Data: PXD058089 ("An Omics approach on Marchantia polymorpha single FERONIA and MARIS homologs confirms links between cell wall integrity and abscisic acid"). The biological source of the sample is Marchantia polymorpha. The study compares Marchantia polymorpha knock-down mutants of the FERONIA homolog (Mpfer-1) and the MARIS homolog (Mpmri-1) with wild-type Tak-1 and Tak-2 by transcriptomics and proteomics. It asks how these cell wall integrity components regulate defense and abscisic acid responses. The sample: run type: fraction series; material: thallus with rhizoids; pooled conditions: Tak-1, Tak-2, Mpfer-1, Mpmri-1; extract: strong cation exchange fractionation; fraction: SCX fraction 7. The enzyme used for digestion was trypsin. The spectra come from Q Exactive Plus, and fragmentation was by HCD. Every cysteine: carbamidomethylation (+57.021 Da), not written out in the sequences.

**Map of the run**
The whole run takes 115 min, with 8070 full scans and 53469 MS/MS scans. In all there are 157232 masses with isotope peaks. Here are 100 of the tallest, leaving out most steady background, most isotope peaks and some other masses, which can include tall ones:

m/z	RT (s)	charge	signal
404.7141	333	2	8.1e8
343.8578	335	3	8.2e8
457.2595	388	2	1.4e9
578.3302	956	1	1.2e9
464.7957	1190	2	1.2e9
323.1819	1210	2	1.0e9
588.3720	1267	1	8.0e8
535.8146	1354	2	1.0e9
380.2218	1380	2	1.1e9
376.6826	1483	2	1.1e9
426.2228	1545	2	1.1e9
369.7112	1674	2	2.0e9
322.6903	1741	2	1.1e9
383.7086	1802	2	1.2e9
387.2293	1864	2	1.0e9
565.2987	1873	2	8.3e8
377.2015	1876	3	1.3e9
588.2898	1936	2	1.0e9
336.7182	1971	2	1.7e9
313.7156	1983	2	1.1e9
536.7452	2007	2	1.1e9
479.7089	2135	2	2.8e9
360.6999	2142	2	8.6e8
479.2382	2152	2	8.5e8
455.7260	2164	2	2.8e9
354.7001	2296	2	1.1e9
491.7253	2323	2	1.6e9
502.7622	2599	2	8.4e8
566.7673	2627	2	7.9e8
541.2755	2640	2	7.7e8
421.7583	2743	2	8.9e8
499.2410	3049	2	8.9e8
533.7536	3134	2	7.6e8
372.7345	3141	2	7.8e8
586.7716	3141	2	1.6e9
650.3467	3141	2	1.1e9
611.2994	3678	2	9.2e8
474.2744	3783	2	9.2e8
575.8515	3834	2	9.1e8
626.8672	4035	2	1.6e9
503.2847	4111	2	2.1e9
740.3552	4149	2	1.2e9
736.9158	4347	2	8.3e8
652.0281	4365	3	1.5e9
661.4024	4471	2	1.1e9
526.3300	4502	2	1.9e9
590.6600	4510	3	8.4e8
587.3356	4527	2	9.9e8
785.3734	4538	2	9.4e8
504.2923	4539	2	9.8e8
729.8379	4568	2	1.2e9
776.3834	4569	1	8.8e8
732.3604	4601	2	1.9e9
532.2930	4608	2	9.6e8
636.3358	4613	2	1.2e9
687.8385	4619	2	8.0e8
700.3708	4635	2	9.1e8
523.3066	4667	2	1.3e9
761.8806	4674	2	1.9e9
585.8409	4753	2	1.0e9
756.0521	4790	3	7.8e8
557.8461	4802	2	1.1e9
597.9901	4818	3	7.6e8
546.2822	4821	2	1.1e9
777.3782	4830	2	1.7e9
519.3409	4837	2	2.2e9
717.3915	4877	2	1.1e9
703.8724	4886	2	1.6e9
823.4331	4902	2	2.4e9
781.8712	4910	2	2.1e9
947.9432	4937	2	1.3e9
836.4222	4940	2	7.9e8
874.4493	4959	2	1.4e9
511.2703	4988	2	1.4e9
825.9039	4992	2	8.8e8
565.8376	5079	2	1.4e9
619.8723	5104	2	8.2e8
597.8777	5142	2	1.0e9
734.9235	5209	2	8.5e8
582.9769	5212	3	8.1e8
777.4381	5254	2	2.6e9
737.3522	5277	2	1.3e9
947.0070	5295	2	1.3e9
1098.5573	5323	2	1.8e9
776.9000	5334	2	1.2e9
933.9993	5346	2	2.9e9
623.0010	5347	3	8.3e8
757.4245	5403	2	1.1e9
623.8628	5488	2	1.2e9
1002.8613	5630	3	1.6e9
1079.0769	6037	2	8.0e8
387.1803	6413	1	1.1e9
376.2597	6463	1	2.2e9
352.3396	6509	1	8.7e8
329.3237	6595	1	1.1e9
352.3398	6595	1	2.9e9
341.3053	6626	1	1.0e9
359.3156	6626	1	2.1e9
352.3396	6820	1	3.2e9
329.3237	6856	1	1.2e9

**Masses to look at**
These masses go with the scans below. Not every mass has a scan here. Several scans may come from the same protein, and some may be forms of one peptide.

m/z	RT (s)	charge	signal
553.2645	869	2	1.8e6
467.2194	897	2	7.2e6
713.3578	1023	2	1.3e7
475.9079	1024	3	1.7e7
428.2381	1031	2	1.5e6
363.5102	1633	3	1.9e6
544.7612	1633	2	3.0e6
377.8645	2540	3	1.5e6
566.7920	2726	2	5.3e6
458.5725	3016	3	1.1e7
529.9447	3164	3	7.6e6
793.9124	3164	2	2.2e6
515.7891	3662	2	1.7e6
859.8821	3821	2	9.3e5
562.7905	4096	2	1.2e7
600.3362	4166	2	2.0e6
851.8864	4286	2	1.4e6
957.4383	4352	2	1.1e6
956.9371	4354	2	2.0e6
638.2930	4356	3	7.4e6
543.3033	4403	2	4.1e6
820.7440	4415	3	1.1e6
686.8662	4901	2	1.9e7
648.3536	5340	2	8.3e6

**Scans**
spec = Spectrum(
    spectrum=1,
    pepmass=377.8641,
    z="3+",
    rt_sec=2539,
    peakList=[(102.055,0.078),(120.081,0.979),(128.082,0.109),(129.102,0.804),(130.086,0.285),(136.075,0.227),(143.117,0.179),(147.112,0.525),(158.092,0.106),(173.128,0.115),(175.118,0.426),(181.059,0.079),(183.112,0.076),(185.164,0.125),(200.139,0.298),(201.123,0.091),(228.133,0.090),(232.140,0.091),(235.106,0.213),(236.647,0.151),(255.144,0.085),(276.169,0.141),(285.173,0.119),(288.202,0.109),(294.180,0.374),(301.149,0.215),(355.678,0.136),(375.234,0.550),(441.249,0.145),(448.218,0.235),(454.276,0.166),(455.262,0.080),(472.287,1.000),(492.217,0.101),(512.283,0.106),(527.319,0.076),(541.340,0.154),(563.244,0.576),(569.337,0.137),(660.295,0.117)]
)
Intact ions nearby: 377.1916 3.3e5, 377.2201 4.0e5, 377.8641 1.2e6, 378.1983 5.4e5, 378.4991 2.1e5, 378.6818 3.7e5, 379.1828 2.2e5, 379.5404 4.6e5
Best candidate: DFKGDPPSLR - very high, 99%
From: Uncharacterized protein (AXG93_3893s1390, A0A176WAH8)
Annotation: 120.081 F immonium, 158.092 y1-NH3+, 173.128 int SL-CO, 175.118 y1+, 183.112 int SL-H2O, 201.123 int SL, 228.133 y4-NH3++, 235.106 a2+, 236.647 y4++, 276.169 y5-H2O++, 285.173 y5++, 288.202 y2+, 301.149 int KGD, 375.234 y3+, 448.218 b4+, 454.276 y4-H2O+, 455.262 y4-NH3+, 472.287 y4+, 563.244 b5+, 569.337 y5+, 660.295 b6+

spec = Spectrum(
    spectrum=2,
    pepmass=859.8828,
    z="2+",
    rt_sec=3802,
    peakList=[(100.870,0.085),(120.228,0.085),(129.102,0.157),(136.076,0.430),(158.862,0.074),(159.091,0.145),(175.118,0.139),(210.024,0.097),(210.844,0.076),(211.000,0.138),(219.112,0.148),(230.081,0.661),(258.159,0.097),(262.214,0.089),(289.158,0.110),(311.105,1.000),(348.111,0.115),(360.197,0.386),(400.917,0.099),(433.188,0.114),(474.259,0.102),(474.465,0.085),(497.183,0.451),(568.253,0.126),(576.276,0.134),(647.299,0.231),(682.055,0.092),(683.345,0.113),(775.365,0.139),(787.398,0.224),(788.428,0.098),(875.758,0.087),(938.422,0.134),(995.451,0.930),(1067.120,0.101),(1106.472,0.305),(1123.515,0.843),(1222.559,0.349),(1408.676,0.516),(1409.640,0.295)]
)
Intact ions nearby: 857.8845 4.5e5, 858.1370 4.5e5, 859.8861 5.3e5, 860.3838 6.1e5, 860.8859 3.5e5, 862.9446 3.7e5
Best candidate: YM[Oxidation]WVQGYQATDAGGR - very high, 99%
From: F-box domain-containing protein (AXG93_638s1020, A0A176W505)
Annotation: 136.076 Y immonium, 159.091 W immonium, 175.118 y1+, 289.158 y3+, 311.105 b2+, 360.197 y4+, 433.188 b3-CH4SO+, 497.183 b3+, 576.276 y6+, 647.299 y7+, 775.365 y8+, 938.422 y9+, 995.451 y10+, 1106.472 y11-NH3+, 1123.515 y11+, 1222.559 y12+, 1408.676 y13+

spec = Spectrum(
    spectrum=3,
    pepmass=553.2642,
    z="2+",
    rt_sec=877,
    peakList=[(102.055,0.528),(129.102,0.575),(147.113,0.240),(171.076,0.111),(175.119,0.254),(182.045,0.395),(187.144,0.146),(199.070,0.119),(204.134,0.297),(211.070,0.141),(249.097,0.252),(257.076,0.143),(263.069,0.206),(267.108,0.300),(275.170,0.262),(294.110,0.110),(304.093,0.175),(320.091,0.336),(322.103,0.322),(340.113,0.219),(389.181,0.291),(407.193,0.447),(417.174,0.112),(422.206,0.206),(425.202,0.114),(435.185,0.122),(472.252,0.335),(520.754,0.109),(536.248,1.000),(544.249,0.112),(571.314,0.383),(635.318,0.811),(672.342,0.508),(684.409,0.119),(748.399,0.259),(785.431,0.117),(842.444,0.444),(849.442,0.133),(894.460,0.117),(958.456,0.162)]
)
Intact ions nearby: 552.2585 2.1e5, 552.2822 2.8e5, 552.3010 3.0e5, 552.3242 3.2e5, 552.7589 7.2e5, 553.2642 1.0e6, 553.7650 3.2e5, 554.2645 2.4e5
Best candidate: DM[Oxidation]GLTTASHR as its M+1 isotope - low, 45%; anything else - low, 55%
From: (S)-2-hydroxy-acid oxidase (AXG93_1129s1060, A0A176W112), if the peptide is right
Annotation: 175.119 y1+, 199.070 b2-CH4SO+, 263.069 b2+, 320.091 b3+, 544.249 parent-NH3++, 672.342 y6+, 785.431 y7+, 842.444 y8+

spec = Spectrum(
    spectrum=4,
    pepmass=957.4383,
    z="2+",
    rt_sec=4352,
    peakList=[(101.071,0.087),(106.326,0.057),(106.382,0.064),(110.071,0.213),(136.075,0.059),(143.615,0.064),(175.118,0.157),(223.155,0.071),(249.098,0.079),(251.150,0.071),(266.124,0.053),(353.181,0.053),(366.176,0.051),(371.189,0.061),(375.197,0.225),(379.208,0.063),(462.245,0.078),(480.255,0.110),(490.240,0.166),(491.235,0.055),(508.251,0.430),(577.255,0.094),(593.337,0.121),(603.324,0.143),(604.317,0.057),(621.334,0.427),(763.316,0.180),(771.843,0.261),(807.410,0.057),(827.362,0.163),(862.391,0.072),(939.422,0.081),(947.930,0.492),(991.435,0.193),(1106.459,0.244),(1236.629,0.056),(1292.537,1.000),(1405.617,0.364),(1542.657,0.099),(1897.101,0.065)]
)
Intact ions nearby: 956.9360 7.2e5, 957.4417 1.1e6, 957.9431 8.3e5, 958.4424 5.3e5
Best candidate: ELQHIWDEVGESDAER as its M+1 isotope - very high, 99%
From: Uncharacterized protein (MARPO_0064s0049, A0A2R6WR94)
Annotation: 101.071 Q immonium, 110.071 H immonium, 175.118 y1+, 223.155 int HI-CO, 251.150 int HI, 266.124 int QH, 353.181 b3-H2O+, 371.189 b3+, 375.197 y3+, 379.208 int LQH, 480.255 a4+, 490.240 b4-H2O+, 508.251 b4+, 577.255 y5+, 593.337 a5+, 603.324 b5-H2O+, 621.334 b5+, 763.316 y7+, 771.843 y13++, 807.410 b6+, 827.362 y14-NH3++, 862.391 y8+, 947.930 parent-H2O++, 991.435 y9+, 1106.459 y10+, 1292.537 y11+, 1405.617 y12+, 1542.657 y13+

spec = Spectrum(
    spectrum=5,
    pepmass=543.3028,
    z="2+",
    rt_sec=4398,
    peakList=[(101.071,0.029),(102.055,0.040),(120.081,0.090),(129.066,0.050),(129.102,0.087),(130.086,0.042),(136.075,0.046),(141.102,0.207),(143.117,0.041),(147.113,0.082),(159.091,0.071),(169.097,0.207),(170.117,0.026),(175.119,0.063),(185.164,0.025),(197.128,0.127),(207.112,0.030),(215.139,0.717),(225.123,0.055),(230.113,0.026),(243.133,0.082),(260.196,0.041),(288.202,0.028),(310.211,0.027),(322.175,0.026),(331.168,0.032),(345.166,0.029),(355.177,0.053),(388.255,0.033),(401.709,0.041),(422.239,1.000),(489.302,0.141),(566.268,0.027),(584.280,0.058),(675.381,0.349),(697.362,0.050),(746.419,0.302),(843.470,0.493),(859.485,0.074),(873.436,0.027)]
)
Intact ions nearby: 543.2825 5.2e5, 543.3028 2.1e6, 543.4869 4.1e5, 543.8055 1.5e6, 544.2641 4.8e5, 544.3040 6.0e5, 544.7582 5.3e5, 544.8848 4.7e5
Best candidate: EIPAWTQLK - very high, 99%
From: Uncharacterized protein (AXG93_3893s1390, A0A176WAH8)
Annotation: 101.071 Q immonium, 102.055 a1+, 129.102 y1-H2O+, 130.086 y1-NH3+, 141.102 int PA-CO, 147.113 y1+, 159.091 W immonium, 169.097 int PA, 215.139 a2+, 225.123 b2-H2O+, 230.113 int TQ, 243.133 b2+, 260.196 y2+, 322.175 b3-H2O+, 355.177 int PAW, 388.255 y3+, 422.239 y7++, 489.302 y4+, 584.280 int PAWTQ, 675.381 y5+, 697.362 int PAWTQL, 746.419 y6+, 843.470 y7+

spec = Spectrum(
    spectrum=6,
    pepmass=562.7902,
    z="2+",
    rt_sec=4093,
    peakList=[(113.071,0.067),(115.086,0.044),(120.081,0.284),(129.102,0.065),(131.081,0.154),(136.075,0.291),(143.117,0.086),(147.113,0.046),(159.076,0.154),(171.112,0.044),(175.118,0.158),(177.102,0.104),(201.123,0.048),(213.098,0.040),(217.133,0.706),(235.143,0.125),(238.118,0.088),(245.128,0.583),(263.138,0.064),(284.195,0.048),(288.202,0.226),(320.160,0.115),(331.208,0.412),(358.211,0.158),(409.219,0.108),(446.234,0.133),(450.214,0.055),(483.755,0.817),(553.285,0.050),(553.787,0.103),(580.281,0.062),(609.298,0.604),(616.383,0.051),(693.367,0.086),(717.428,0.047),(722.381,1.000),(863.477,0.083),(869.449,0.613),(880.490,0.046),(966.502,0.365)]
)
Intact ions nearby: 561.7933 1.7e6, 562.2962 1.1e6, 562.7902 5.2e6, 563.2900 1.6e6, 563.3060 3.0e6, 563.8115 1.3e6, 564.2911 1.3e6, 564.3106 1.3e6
Best candidate: GTPFLYDGVR - very high, 99%
From: Uncharacterized protein (MARPO_0064s0049, A0A2R6WR94)
Annotation: 120.081 F immonium, 131.081 a2+, 136.075 Y immonium, 159.076 b2+, 175.118 y1+, 217.133 int PF-CO, 238.118 b3-H2O+, 245.128 int PF, 331.208 y3+, 358.211 int PFL, 446.234 y4+, 483.755 y8++, 553.787 parent-H2O++, 609.298 y5+, 722.381 y6+, 869.449 y7+, 966.502 y8+

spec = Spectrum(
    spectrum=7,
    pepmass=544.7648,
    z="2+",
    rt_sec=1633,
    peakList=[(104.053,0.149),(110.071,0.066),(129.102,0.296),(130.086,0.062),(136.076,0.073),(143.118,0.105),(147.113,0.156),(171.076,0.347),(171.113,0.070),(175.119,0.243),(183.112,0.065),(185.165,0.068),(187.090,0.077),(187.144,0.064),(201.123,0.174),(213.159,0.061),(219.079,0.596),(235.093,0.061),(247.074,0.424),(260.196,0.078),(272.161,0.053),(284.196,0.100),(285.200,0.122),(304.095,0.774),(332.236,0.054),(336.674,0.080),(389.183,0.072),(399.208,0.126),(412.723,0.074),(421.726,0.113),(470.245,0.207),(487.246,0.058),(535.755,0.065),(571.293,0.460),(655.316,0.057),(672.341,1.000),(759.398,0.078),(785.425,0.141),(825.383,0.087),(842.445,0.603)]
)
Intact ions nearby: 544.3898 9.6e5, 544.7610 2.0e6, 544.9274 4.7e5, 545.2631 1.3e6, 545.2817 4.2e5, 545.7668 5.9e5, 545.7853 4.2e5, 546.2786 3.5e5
Best candidate: DMGLTTASHR - high, 90%
From: (S)-2-hydroxy-acid oxidase (AXG93_1129s1060, A0A176W112)
Annotation: 104.053 M immonium, 110.071 H immonium, 143.118 int GL-CO, 171.113 int GL, 175.119 y1+, 219.079 a2+, 247.074 b2+, 272.161 int GLT, 304.095 b3+, 336.674 y6++, 399.208 y3+, 412.723 y8-H2O++, 421.726 y8++, 470.245 y4+, 487.246 y9++, 535.755 parent-H2O++, 571.293 y5+, 655.316 y6-NH3+, 672.341 y6+, 785.425 y7+, 842.445 y8+

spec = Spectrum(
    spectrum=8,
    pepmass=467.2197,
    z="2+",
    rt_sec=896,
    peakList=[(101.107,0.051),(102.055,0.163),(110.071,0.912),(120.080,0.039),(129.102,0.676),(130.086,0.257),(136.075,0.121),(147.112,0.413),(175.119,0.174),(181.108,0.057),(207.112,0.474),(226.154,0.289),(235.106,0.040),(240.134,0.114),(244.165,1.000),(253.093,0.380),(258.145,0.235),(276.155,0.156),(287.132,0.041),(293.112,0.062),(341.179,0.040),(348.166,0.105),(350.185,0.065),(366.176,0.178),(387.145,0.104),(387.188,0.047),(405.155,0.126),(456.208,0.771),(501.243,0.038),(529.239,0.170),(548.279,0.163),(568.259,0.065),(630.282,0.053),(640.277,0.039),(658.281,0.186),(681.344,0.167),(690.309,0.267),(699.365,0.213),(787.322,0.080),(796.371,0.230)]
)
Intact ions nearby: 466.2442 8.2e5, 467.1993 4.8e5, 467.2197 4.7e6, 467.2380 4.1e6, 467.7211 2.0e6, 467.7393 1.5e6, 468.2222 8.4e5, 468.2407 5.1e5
Best candidate: HDLYEEK - very high, 99%
From: SAM domain-containing protein (Mp_3g01540, A0AAF6AWC5)
Annotation: 101.107 K immonium, 102.055 E immonium, 110.071 H immonium, 129.102 y1-H2O+, 130.086 y1-NH3+, 136.075 Y immonium, 147.112 y1+, 253.093 b2+, 258.145 y2-H2O+, 276.155 y2+, 293.112 int YE, 341.179 y5++, 348.166 b3-H2O+, 366.176 b3+, 387.188 y3-H2O+, 501.243 a4+, 529.239 b4+, 568.259 y4+, 640.277 b5-H2O+, 658.281 b5+, 681.344 y5+, 787.322 b6+, 796.371 y6+

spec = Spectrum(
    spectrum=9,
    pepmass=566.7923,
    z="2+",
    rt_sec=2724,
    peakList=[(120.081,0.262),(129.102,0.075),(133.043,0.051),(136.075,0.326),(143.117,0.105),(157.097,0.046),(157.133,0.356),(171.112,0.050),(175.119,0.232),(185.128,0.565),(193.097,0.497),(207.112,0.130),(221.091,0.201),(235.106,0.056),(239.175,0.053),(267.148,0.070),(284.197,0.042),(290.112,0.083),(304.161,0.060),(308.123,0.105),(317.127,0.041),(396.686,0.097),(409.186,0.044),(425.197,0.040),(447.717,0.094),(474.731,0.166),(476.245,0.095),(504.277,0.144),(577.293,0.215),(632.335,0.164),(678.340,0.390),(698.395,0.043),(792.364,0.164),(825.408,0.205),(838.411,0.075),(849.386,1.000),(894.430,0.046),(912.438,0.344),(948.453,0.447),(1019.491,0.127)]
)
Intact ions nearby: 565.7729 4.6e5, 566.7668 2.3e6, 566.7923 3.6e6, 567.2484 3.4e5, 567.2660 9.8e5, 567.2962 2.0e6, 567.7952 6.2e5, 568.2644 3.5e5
Best candidate: LAVGCQSLER - very high, 99%
From: F-box domain-containing protein (AXG93_638s1020, A0A176W505)
Annotation: 129.102 int VG-CO, 133.043 C(cam) immonium, 143.117 int AV-CO, 157.097 int VG, 157.133 a2+, 171.112 int AV, 175.119 y1+, 185.128 b2+, 284.197 b3+, 304.161 y2+, 317.127 int VGC, 396.686 y6++, 425.197 y7++, 474.731 y8++, 504.277 y4+, 632.335 y5+, 792.364 y6+, 849.386 y7+, 948.453 y8+, 1019.491 y9+

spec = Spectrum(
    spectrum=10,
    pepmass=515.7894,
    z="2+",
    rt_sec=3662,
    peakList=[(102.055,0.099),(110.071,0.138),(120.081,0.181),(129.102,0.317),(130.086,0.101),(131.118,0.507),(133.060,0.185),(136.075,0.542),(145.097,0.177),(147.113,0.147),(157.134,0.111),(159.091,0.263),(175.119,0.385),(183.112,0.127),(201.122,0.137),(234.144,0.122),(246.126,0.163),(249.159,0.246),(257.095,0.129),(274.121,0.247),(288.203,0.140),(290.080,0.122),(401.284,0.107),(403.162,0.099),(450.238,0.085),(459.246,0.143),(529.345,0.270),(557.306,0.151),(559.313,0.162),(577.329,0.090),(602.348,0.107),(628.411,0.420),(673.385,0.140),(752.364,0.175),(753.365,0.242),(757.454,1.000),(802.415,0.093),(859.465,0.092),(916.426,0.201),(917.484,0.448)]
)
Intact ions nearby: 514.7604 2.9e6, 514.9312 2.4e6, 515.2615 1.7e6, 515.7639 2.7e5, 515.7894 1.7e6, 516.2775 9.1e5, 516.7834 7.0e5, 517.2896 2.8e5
Best candidate: LCEVQLIR - very high, 99%
From: Uncharacterized protein (AXG93_3893s1390, A0A176WAH8)
Annotation: 102.055 E immonium, 175.119 y1+, 246.126 a2+, 274.121 b2+, 288.203 y2+, 290.080 int CE, 401.284 y3+, 403.162 b3+, 450.238 y7-H2O++, 459.246 y7++, 529.345 y4+, 628.411 y5+, 757.454 y6+, 917.484 y7+

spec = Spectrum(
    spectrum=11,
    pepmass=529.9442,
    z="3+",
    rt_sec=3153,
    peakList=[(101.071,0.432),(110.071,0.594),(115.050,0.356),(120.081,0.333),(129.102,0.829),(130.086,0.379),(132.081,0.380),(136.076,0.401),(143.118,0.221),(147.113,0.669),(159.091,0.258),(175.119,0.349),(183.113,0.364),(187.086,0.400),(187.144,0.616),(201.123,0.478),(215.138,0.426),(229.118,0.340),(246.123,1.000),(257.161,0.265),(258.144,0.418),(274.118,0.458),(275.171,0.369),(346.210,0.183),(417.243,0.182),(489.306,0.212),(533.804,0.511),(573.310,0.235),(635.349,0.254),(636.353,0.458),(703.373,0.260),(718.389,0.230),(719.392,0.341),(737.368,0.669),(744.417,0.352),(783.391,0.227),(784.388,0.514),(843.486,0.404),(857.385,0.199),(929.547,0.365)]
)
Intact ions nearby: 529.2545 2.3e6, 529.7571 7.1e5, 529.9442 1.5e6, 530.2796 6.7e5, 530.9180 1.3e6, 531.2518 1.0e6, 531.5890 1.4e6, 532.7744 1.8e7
Best candidate: LDEYHAQLQTLQK as its M+1 isotope - very high, 99%
From: Uncharacterized protein (MARPO_0064s0049, A0A2R6WR94)
Annotation: 101.071 Q immonium, 110.071 H immonium, 129.102 y1-H2O+, 130.086 y1-NH3+, 136.076 Y immonium, 147.113 y1+, 201.123 a2+, 229.118 b2+, 257.161 y2-H2O+, 258.144 y2-NH3+, 275.171 y2+, 489.306 y4+, 533.804 y9++, 737.368 y12++, 857.385 b7+, 929.547 y8+

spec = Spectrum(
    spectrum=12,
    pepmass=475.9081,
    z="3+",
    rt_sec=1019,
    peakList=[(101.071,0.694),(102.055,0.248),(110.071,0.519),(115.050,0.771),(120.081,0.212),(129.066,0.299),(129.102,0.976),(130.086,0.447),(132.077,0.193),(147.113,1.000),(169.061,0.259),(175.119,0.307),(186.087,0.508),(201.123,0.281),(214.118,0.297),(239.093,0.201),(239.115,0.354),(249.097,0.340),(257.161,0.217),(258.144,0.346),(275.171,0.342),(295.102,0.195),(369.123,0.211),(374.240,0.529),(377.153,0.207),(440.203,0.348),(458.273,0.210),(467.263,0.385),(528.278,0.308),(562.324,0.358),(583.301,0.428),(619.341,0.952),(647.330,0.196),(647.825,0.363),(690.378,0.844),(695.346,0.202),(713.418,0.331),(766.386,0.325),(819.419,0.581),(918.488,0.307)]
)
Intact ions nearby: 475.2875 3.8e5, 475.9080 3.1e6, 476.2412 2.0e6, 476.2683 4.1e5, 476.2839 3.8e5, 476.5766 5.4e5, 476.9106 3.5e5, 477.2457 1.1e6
Best candidate: GGQQHVEAGSTGGIK - very high, 99%
From: SAM domain-containing protein (Mp_3g01540, A0AAF6AWC5)
Annotation: 101.071 Q immonium, 102.055 E immonium, 110.071 H immonium, 115.050 b2+, 129.066 int AG, 129.102 y1-H2O+, 130.086 y1-NH3+, 147.113 y1+, 186.087 int GQ, 374.240 y4+, 528.278 y11++, 562.324 y6+, 583.301 y12-H2O++, 619.341 y7+, 647.330 y13-H2O++, 647.825 y13-NH3++, 690.378 y8+, 819.419 y9+, 918.488 y10+

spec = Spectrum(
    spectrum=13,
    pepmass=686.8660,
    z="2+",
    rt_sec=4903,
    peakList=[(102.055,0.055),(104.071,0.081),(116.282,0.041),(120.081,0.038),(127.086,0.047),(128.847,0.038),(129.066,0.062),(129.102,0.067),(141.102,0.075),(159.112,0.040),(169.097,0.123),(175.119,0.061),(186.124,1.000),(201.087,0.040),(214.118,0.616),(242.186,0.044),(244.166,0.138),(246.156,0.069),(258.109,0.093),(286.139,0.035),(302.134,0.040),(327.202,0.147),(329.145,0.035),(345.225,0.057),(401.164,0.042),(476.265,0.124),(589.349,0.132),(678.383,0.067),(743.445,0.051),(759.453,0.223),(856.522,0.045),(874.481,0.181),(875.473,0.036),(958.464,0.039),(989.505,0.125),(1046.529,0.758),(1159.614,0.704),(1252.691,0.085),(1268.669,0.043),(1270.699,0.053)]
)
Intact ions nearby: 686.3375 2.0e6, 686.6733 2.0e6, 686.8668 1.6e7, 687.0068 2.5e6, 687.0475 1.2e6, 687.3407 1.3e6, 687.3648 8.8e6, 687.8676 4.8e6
Best candidate: NVLGDDGLIMVAR - very high, 99%
From: F-box domain-containing protein (AXG93_638s1020, A0A176W505)
Annotation: 175.119 y1+, 186.124 a2+, 214.118 b2+, 246.156 y2+, 286.139 int LGD, 327.202 b3+, 345.225 y3+, 401.164 int LGDD, 476.265 y4+, 589.349 y5+, 759.453 y7+, 874.481 y8+, 989.505 y9+, 1046.529 y10+, 1159.614 y11+

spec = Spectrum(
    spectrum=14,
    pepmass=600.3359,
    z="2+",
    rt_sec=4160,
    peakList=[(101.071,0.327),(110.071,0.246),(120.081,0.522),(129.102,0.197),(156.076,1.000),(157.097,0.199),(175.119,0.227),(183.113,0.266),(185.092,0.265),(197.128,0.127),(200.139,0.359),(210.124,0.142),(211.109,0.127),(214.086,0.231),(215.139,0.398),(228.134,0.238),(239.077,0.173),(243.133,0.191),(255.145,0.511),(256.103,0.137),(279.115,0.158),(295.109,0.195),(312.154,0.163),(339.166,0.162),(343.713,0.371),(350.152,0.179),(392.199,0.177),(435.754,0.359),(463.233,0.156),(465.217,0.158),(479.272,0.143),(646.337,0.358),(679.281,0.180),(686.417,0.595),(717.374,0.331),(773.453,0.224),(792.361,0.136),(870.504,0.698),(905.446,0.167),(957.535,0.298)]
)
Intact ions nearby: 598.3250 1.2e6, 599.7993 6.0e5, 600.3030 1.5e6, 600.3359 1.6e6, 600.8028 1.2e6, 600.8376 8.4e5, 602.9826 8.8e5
Best candidate: ELSPSPLSTLR - very high, 99%
From: Uncharacterized protein (AXG93_3893s1390, A0A176WAH8)
Annotation: 175.119 y1+, 215.139 a2+, 243.133 b2+, 312.154 b3-H2O+, 343.713 y6++, 435.754 y8++, 479.272 y9++, 686.417 y6+, 773.453 y7+, 870.504 y8+, 957.535 y9+

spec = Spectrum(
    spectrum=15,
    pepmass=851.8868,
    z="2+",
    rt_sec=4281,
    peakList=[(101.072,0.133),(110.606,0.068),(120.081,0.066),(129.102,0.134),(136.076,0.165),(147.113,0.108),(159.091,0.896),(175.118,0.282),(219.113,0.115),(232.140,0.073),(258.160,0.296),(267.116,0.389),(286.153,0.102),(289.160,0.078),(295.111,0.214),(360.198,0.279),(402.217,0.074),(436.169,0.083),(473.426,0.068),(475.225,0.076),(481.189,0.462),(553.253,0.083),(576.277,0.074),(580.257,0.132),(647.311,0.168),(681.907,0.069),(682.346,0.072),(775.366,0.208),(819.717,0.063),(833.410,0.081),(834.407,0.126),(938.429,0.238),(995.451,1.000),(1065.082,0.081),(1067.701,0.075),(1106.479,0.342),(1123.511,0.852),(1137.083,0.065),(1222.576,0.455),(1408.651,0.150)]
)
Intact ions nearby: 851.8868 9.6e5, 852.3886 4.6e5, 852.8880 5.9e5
Compared with scan 2, the neutral mass is about 15.99 Da lighter. Recurring here: that scan's y6+, y7+, y8+, y9+, y10+, y11+, y12+ and y13+. Shifted by that mass: scan 2's b2+ to 295.111, b3+ to 481.189.
Best candidate: YMWVQGYQATDAGGR - very high, 99%
From: F-box domain-containing protein (AXG93_638s1020, A0A176W505)
Annotation: 101.072 Q immonium, 136.076 Y immonium, 159.091 W immonium, 175.118 y1+, 232.140 y2+, 258.160 int WV-CO, 267.116 a2+, 286.153 int WV, 289.160 y3+, 295.111 b2+, 360.198 y4+, 475.225 y5+, 481.189 b3+, 553.253 y11-H2O++, 576.277 y6+, 580.257 b4+, 647.311 y7+, 775.366 y8+, 938.429 y9+, 995.451 y10+, 1106.479 y11-NH3+, 1123.511 y11+, 1222.576 y12+, 1408.651 y13+

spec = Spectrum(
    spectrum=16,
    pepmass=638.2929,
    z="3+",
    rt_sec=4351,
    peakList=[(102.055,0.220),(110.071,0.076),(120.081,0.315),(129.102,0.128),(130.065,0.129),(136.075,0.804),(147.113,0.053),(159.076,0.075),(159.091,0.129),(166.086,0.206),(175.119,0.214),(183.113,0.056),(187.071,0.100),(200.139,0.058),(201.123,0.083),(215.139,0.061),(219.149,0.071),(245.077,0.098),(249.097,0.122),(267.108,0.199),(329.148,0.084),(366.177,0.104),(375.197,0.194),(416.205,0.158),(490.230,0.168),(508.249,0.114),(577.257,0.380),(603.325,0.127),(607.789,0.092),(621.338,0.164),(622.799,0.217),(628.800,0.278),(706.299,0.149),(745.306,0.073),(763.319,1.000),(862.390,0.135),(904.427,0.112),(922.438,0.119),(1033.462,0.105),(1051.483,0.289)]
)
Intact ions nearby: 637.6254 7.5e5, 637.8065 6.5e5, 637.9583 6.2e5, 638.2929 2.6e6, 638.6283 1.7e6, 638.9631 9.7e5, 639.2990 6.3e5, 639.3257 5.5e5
Best candidate: ELQHIWDEVGESDAER - very high, 99%
From: Uncharacterized protein (MARPO_0064s0049, A0A2R6WR94)
Annotation: 102.055 a1+, 110.071 H immonium, 159.076 int GE-CO, 159.091 W immonium, 175.119 y1+, 187.071 int GE, 215.139 a2+, 245.077 int DE, 375.197 y3+, 490.230 y4+, 508.249 b4+, 577.257 y5+, 603.325 b5-H2O+, 621.338 b5+, 706.299 y6+, 745.306 y7-H2O+, 763.319 y7+, 862.390 y8+, 904.427 b7-H2O+, 922.438 b7+, 1033.462 b8-H2O+, 1051.483 b8+

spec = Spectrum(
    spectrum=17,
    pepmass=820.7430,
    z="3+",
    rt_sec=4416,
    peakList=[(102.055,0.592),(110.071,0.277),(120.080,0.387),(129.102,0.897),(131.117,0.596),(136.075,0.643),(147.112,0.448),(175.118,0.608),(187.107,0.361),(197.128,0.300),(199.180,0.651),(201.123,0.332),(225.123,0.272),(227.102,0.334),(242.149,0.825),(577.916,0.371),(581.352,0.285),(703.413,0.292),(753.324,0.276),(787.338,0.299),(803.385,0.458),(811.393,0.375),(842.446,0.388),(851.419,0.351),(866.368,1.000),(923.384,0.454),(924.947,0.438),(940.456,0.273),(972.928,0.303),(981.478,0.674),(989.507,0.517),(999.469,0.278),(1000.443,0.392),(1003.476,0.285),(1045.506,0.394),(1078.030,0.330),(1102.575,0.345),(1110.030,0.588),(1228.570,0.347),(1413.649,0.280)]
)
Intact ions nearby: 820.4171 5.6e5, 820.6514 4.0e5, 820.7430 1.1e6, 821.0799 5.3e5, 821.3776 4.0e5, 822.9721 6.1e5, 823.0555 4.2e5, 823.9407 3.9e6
Best candidate: LQEQLM[Oxidation]NEQEVLFGSRPSPNK - high, 90%
From: Uncharacterized protein (MARPO_0064s0049, A0A2R6WR94)
Annotation: 102.055 E immonium, 120.080 F immonium, 129.102 y1-H2O+, 147.112 y1+, 225.123 b2-NH3+, 242.149 b2+, 842.446 y8+, 851.419 y15++, 924.947 y16++, 981.478 y17++, 989.507 y9+, 999.469 b17-H2O++, 1045.506 y18++, 1078.030 y19-CH4SO++, 1102.575 y10+, 1110.030 y19++

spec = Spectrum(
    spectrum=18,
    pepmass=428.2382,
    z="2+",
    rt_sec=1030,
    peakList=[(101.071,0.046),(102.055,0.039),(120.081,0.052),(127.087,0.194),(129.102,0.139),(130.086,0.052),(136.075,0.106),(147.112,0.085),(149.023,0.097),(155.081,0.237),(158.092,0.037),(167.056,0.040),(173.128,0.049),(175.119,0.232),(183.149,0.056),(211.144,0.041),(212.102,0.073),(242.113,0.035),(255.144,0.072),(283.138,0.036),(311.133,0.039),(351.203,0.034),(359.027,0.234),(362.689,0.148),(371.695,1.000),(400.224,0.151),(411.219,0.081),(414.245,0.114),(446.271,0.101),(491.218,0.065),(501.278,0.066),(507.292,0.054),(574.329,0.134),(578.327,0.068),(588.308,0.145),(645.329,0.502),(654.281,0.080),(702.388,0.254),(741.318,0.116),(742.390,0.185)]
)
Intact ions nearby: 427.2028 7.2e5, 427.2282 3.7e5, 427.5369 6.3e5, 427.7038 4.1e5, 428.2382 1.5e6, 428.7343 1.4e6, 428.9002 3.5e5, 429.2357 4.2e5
Best candidate: IPGSSPAAR - very high, 99%
From: Uncharacterized protein (AXG93_3893s1390, A0A176WAH8)
Annotation: 127.087 int PG-CO, 155.081 int PG, 158.092 y1-NH3+, 175.119 y1+, 183.149 a2+, 211.144 b2+, 242.113 int PGS, 362.689 y8-H2O++, 371.695 y8++, 414.245 y4+, 501.278 y5+, 588.308 y6+, 645.329 y7+

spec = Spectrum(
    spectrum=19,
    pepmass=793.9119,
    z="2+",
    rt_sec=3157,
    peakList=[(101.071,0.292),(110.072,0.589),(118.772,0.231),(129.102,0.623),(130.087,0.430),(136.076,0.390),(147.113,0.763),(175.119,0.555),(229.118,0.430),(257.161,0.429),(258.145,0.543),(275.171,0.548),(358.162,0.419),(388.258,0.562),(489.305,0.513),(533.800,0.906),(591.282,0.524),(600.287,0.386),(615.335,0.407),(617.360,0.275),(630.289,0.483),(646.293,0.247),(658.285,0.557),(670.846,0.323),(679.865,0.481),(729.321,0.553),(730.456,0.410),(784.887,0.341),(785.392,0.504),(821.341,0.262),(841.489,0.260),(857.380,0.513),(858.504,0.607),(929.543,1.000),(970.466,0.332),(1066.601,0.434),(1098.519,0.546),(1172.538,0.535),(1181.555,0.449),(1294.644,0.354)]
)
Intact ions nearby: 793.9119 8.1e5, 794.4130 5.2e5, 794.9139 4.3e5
Best candidate: LDEYHAQLQTLQK - very high, 99%
From: Uncharacterized protein (MARPO_0064s0049, A0A2R6WR94)
Annotation: 101.071 Q immonium, 110.072 H immonium, 129.102 y1-H2O+, 130.087 y1-NH3+, 136.076 Y immonium, 147.113 y1+, 229.118 b2+, 257.161 y2-H2O+, 258.145 y2-NH3+, 275.171 y2+, 358.162 b3+, 388.258 y3+, 489.305 y4+, 533.800 y9++, 591.282 b10-H2O++, 600.287 b10++, 615.335 y10++, 617.360 y5+, 630.289 a5+, 658.285 b5+, 670.846 y11-H2O++, 679.865 y11++, 729.321 b6+, 785.392 parent-NH3++, 841.489 y7-NH3+, 857.380 b7+, 858.504 y7+, 929.543 y8+, 970.466 b8+, 1066.601 y9+, 1098.519 b9+, 1181.555 b10-H2O+, 1294.644 b11-H2O+

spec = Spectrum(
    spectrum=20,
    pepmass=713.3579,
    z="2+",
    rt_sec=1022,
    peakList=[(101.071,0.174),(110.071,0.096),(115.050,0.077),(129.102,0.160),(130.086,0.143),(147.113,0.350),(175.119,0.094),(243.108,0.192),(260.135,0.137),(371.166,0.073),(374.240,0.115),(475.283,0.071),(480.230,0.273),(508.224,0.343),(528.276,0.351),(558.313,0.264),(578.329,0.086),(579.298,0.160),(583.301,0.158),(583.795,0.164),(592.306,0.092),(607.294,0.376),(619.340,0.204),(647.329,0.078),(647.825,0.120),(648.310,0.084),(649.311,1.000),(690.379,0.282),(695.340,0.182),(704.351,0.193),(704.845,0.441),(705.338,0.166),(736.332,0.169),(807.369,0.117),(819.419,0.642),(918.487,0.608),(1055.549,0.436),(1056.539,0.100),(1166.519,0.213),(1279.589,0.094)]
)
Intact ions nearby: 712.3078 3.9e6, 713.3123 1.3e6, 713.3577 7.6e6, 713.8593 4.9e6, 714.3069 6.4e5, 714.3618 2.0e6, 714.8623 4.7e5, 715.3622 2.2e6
Same neutral mass as scan 12, in a different charge state and at about the same time. Shared peaks include that scan's b2+, y1+, y4+, y7+, y8+, y9+, y10+ and y11++.
Best candidate: GGQQHVEAGSTGGIK - very high, 99%
From: SAM domain-containing protein (Mp_3g01540, A0AAF6AWC5)
Annotation: 101.071 Q immonium, 110.071 H immonium, 115.050 b2+, 129.102 y1-H2O+, 130.086 y1-NH3+, 147.113 y1+, 243.108 b3+, 371.166 b4+, 374.240 y4+, 475.283 y5+, 480.230 a5+, 508.224 b5+, 528.276 y11++, 579.298 a6+, 583.301 y12-H2O++, 583.795 y12-NH3++, 592.306 y12++, 607.294 b6+, 619.340 y7+, 647.329 y13-H2O++, 647.825 y13-NH3++, 690.379 y8+, 704.351 parent-H2O++, 704.845 parent-NH3++, 736.332 b7+, 807.369 b8+, 819.419 y9+, 918.487 y10+, 1055.549 y11+, 1166.519 b13+, 1279.589 b14+

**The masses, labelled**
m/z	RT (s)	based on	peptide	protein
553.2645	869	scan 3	DM[Oxidation]GLTTASHR as its M+1 isotope (only a guess)	(S)-2-hydroxy-acid oxidase (A0A176W112), if the peptide is right
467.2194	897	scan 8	HDLYEEK	SAM domain-containing protein (A0AAF6AWC5)
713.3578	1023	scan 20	GGQQHVEAGSTGGIK	SAM domain-containing protein (A0AAF6AWC5)
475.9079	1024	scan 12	GGQQHVEAGSTGGIK	SAM domain-containing protein (A0AAF6AWC5)
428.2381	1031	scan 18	IPGSSPAAR	Uncharacterized protein (A0A176WAH8)
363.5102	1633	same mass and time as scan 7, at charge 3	DMGLTTASHR	(S)-2-hydroxy-acid oxidase (A0A176W112)
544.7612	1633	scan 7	DMGLTTASHR	(S)-2-hydroxy-acid oxidase (A0A176W112)
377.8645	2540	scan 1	DFKGDPPSLR	Uncharacterized protein (A0A176WAH8)
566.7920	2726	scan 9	LAVGCQSLER	F-box domain-containing protein (A0A176W505)
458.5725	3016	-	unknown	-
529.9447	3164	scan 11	LDEYHAQLQTLQK as its M+1 isotope	Uncharacterized protein (A0A2R6WR94)
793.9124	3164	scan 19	LDEYHAQLQTLQK	Uncharacterized protein (A0A2R6WR94)
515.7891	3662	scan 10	LCEVQLIR	Uncharacterized protein (A0A176WAH8)
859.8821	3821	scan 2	YM[Oxidation]WVQGYQATDAGGR	F-box domain-containing protein (A0A176W505)
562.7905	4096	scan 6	GTPFLYDGVR	Uncharacterized protein (A0A2R6WR94)
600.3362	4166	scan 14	ELSPSPLSTLR	Uncharacterized protein (A0A176WAH8)
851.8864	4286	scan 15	YMWVQGYQATDAGGR	F-box domain-containing protein (A0A176W505)
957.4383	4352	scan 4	ELQHIWDEVGESDAER as its M+1 isotope	Uncharacterized protein (A0A2R6WR94)
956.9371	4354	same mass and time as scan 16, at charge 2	ELQHIWDEVGESDAER	Uncharacterized protein (A0A2R6WR94)
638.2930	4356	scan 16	ELQHIWDEVGESDAER	Uncharacterized protein (A0A2R6WR94)
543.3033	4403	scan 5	EIPAWTQLK	Uncharacterized protein (A0A176WAH8)
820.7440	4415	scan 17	LQEQLM[Oxidation]NEQEVLFGSRPSPNK	Uncharacterized protein (A0A2R6WR94)
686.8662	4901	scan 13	NVLGDDGLIMVAR	F-box domain-containing protein (A0A176W505)
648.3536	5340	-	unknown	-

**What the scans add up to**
- Scans 1, 5, 10, 14 and 18: 5 peptides of Uncharacterized protein (AXG93_3893s1390, A0A176WAH8). These scans cover residues 10-19, 218-235, 368-378 and 434-441 of its 529 residues.
- Scans 2, 9, 13 and 15: 3 peptides of F-box domain-containing protein (AXG93_638s1020, A0A176W505). These scans cover residues 382-394, 531-540 and 566-580 of its 636 residues.
- Scans 4, 6, 11, 16, 17 and 19: 4 peptides of Uncharacterized protein (MARPO_0064s0049, A0A2R6WR94). These scans cover residues 18-33, 156-168, 445-454 and 482-502 of its 694 residues.
- Scans 8, 12 and 20: 2 peptides of SAM domain-containing protein (Mp_3g01540, A0AAF6AWC5). These scans cover residues 79-85 and 110-124 of its 257 residues.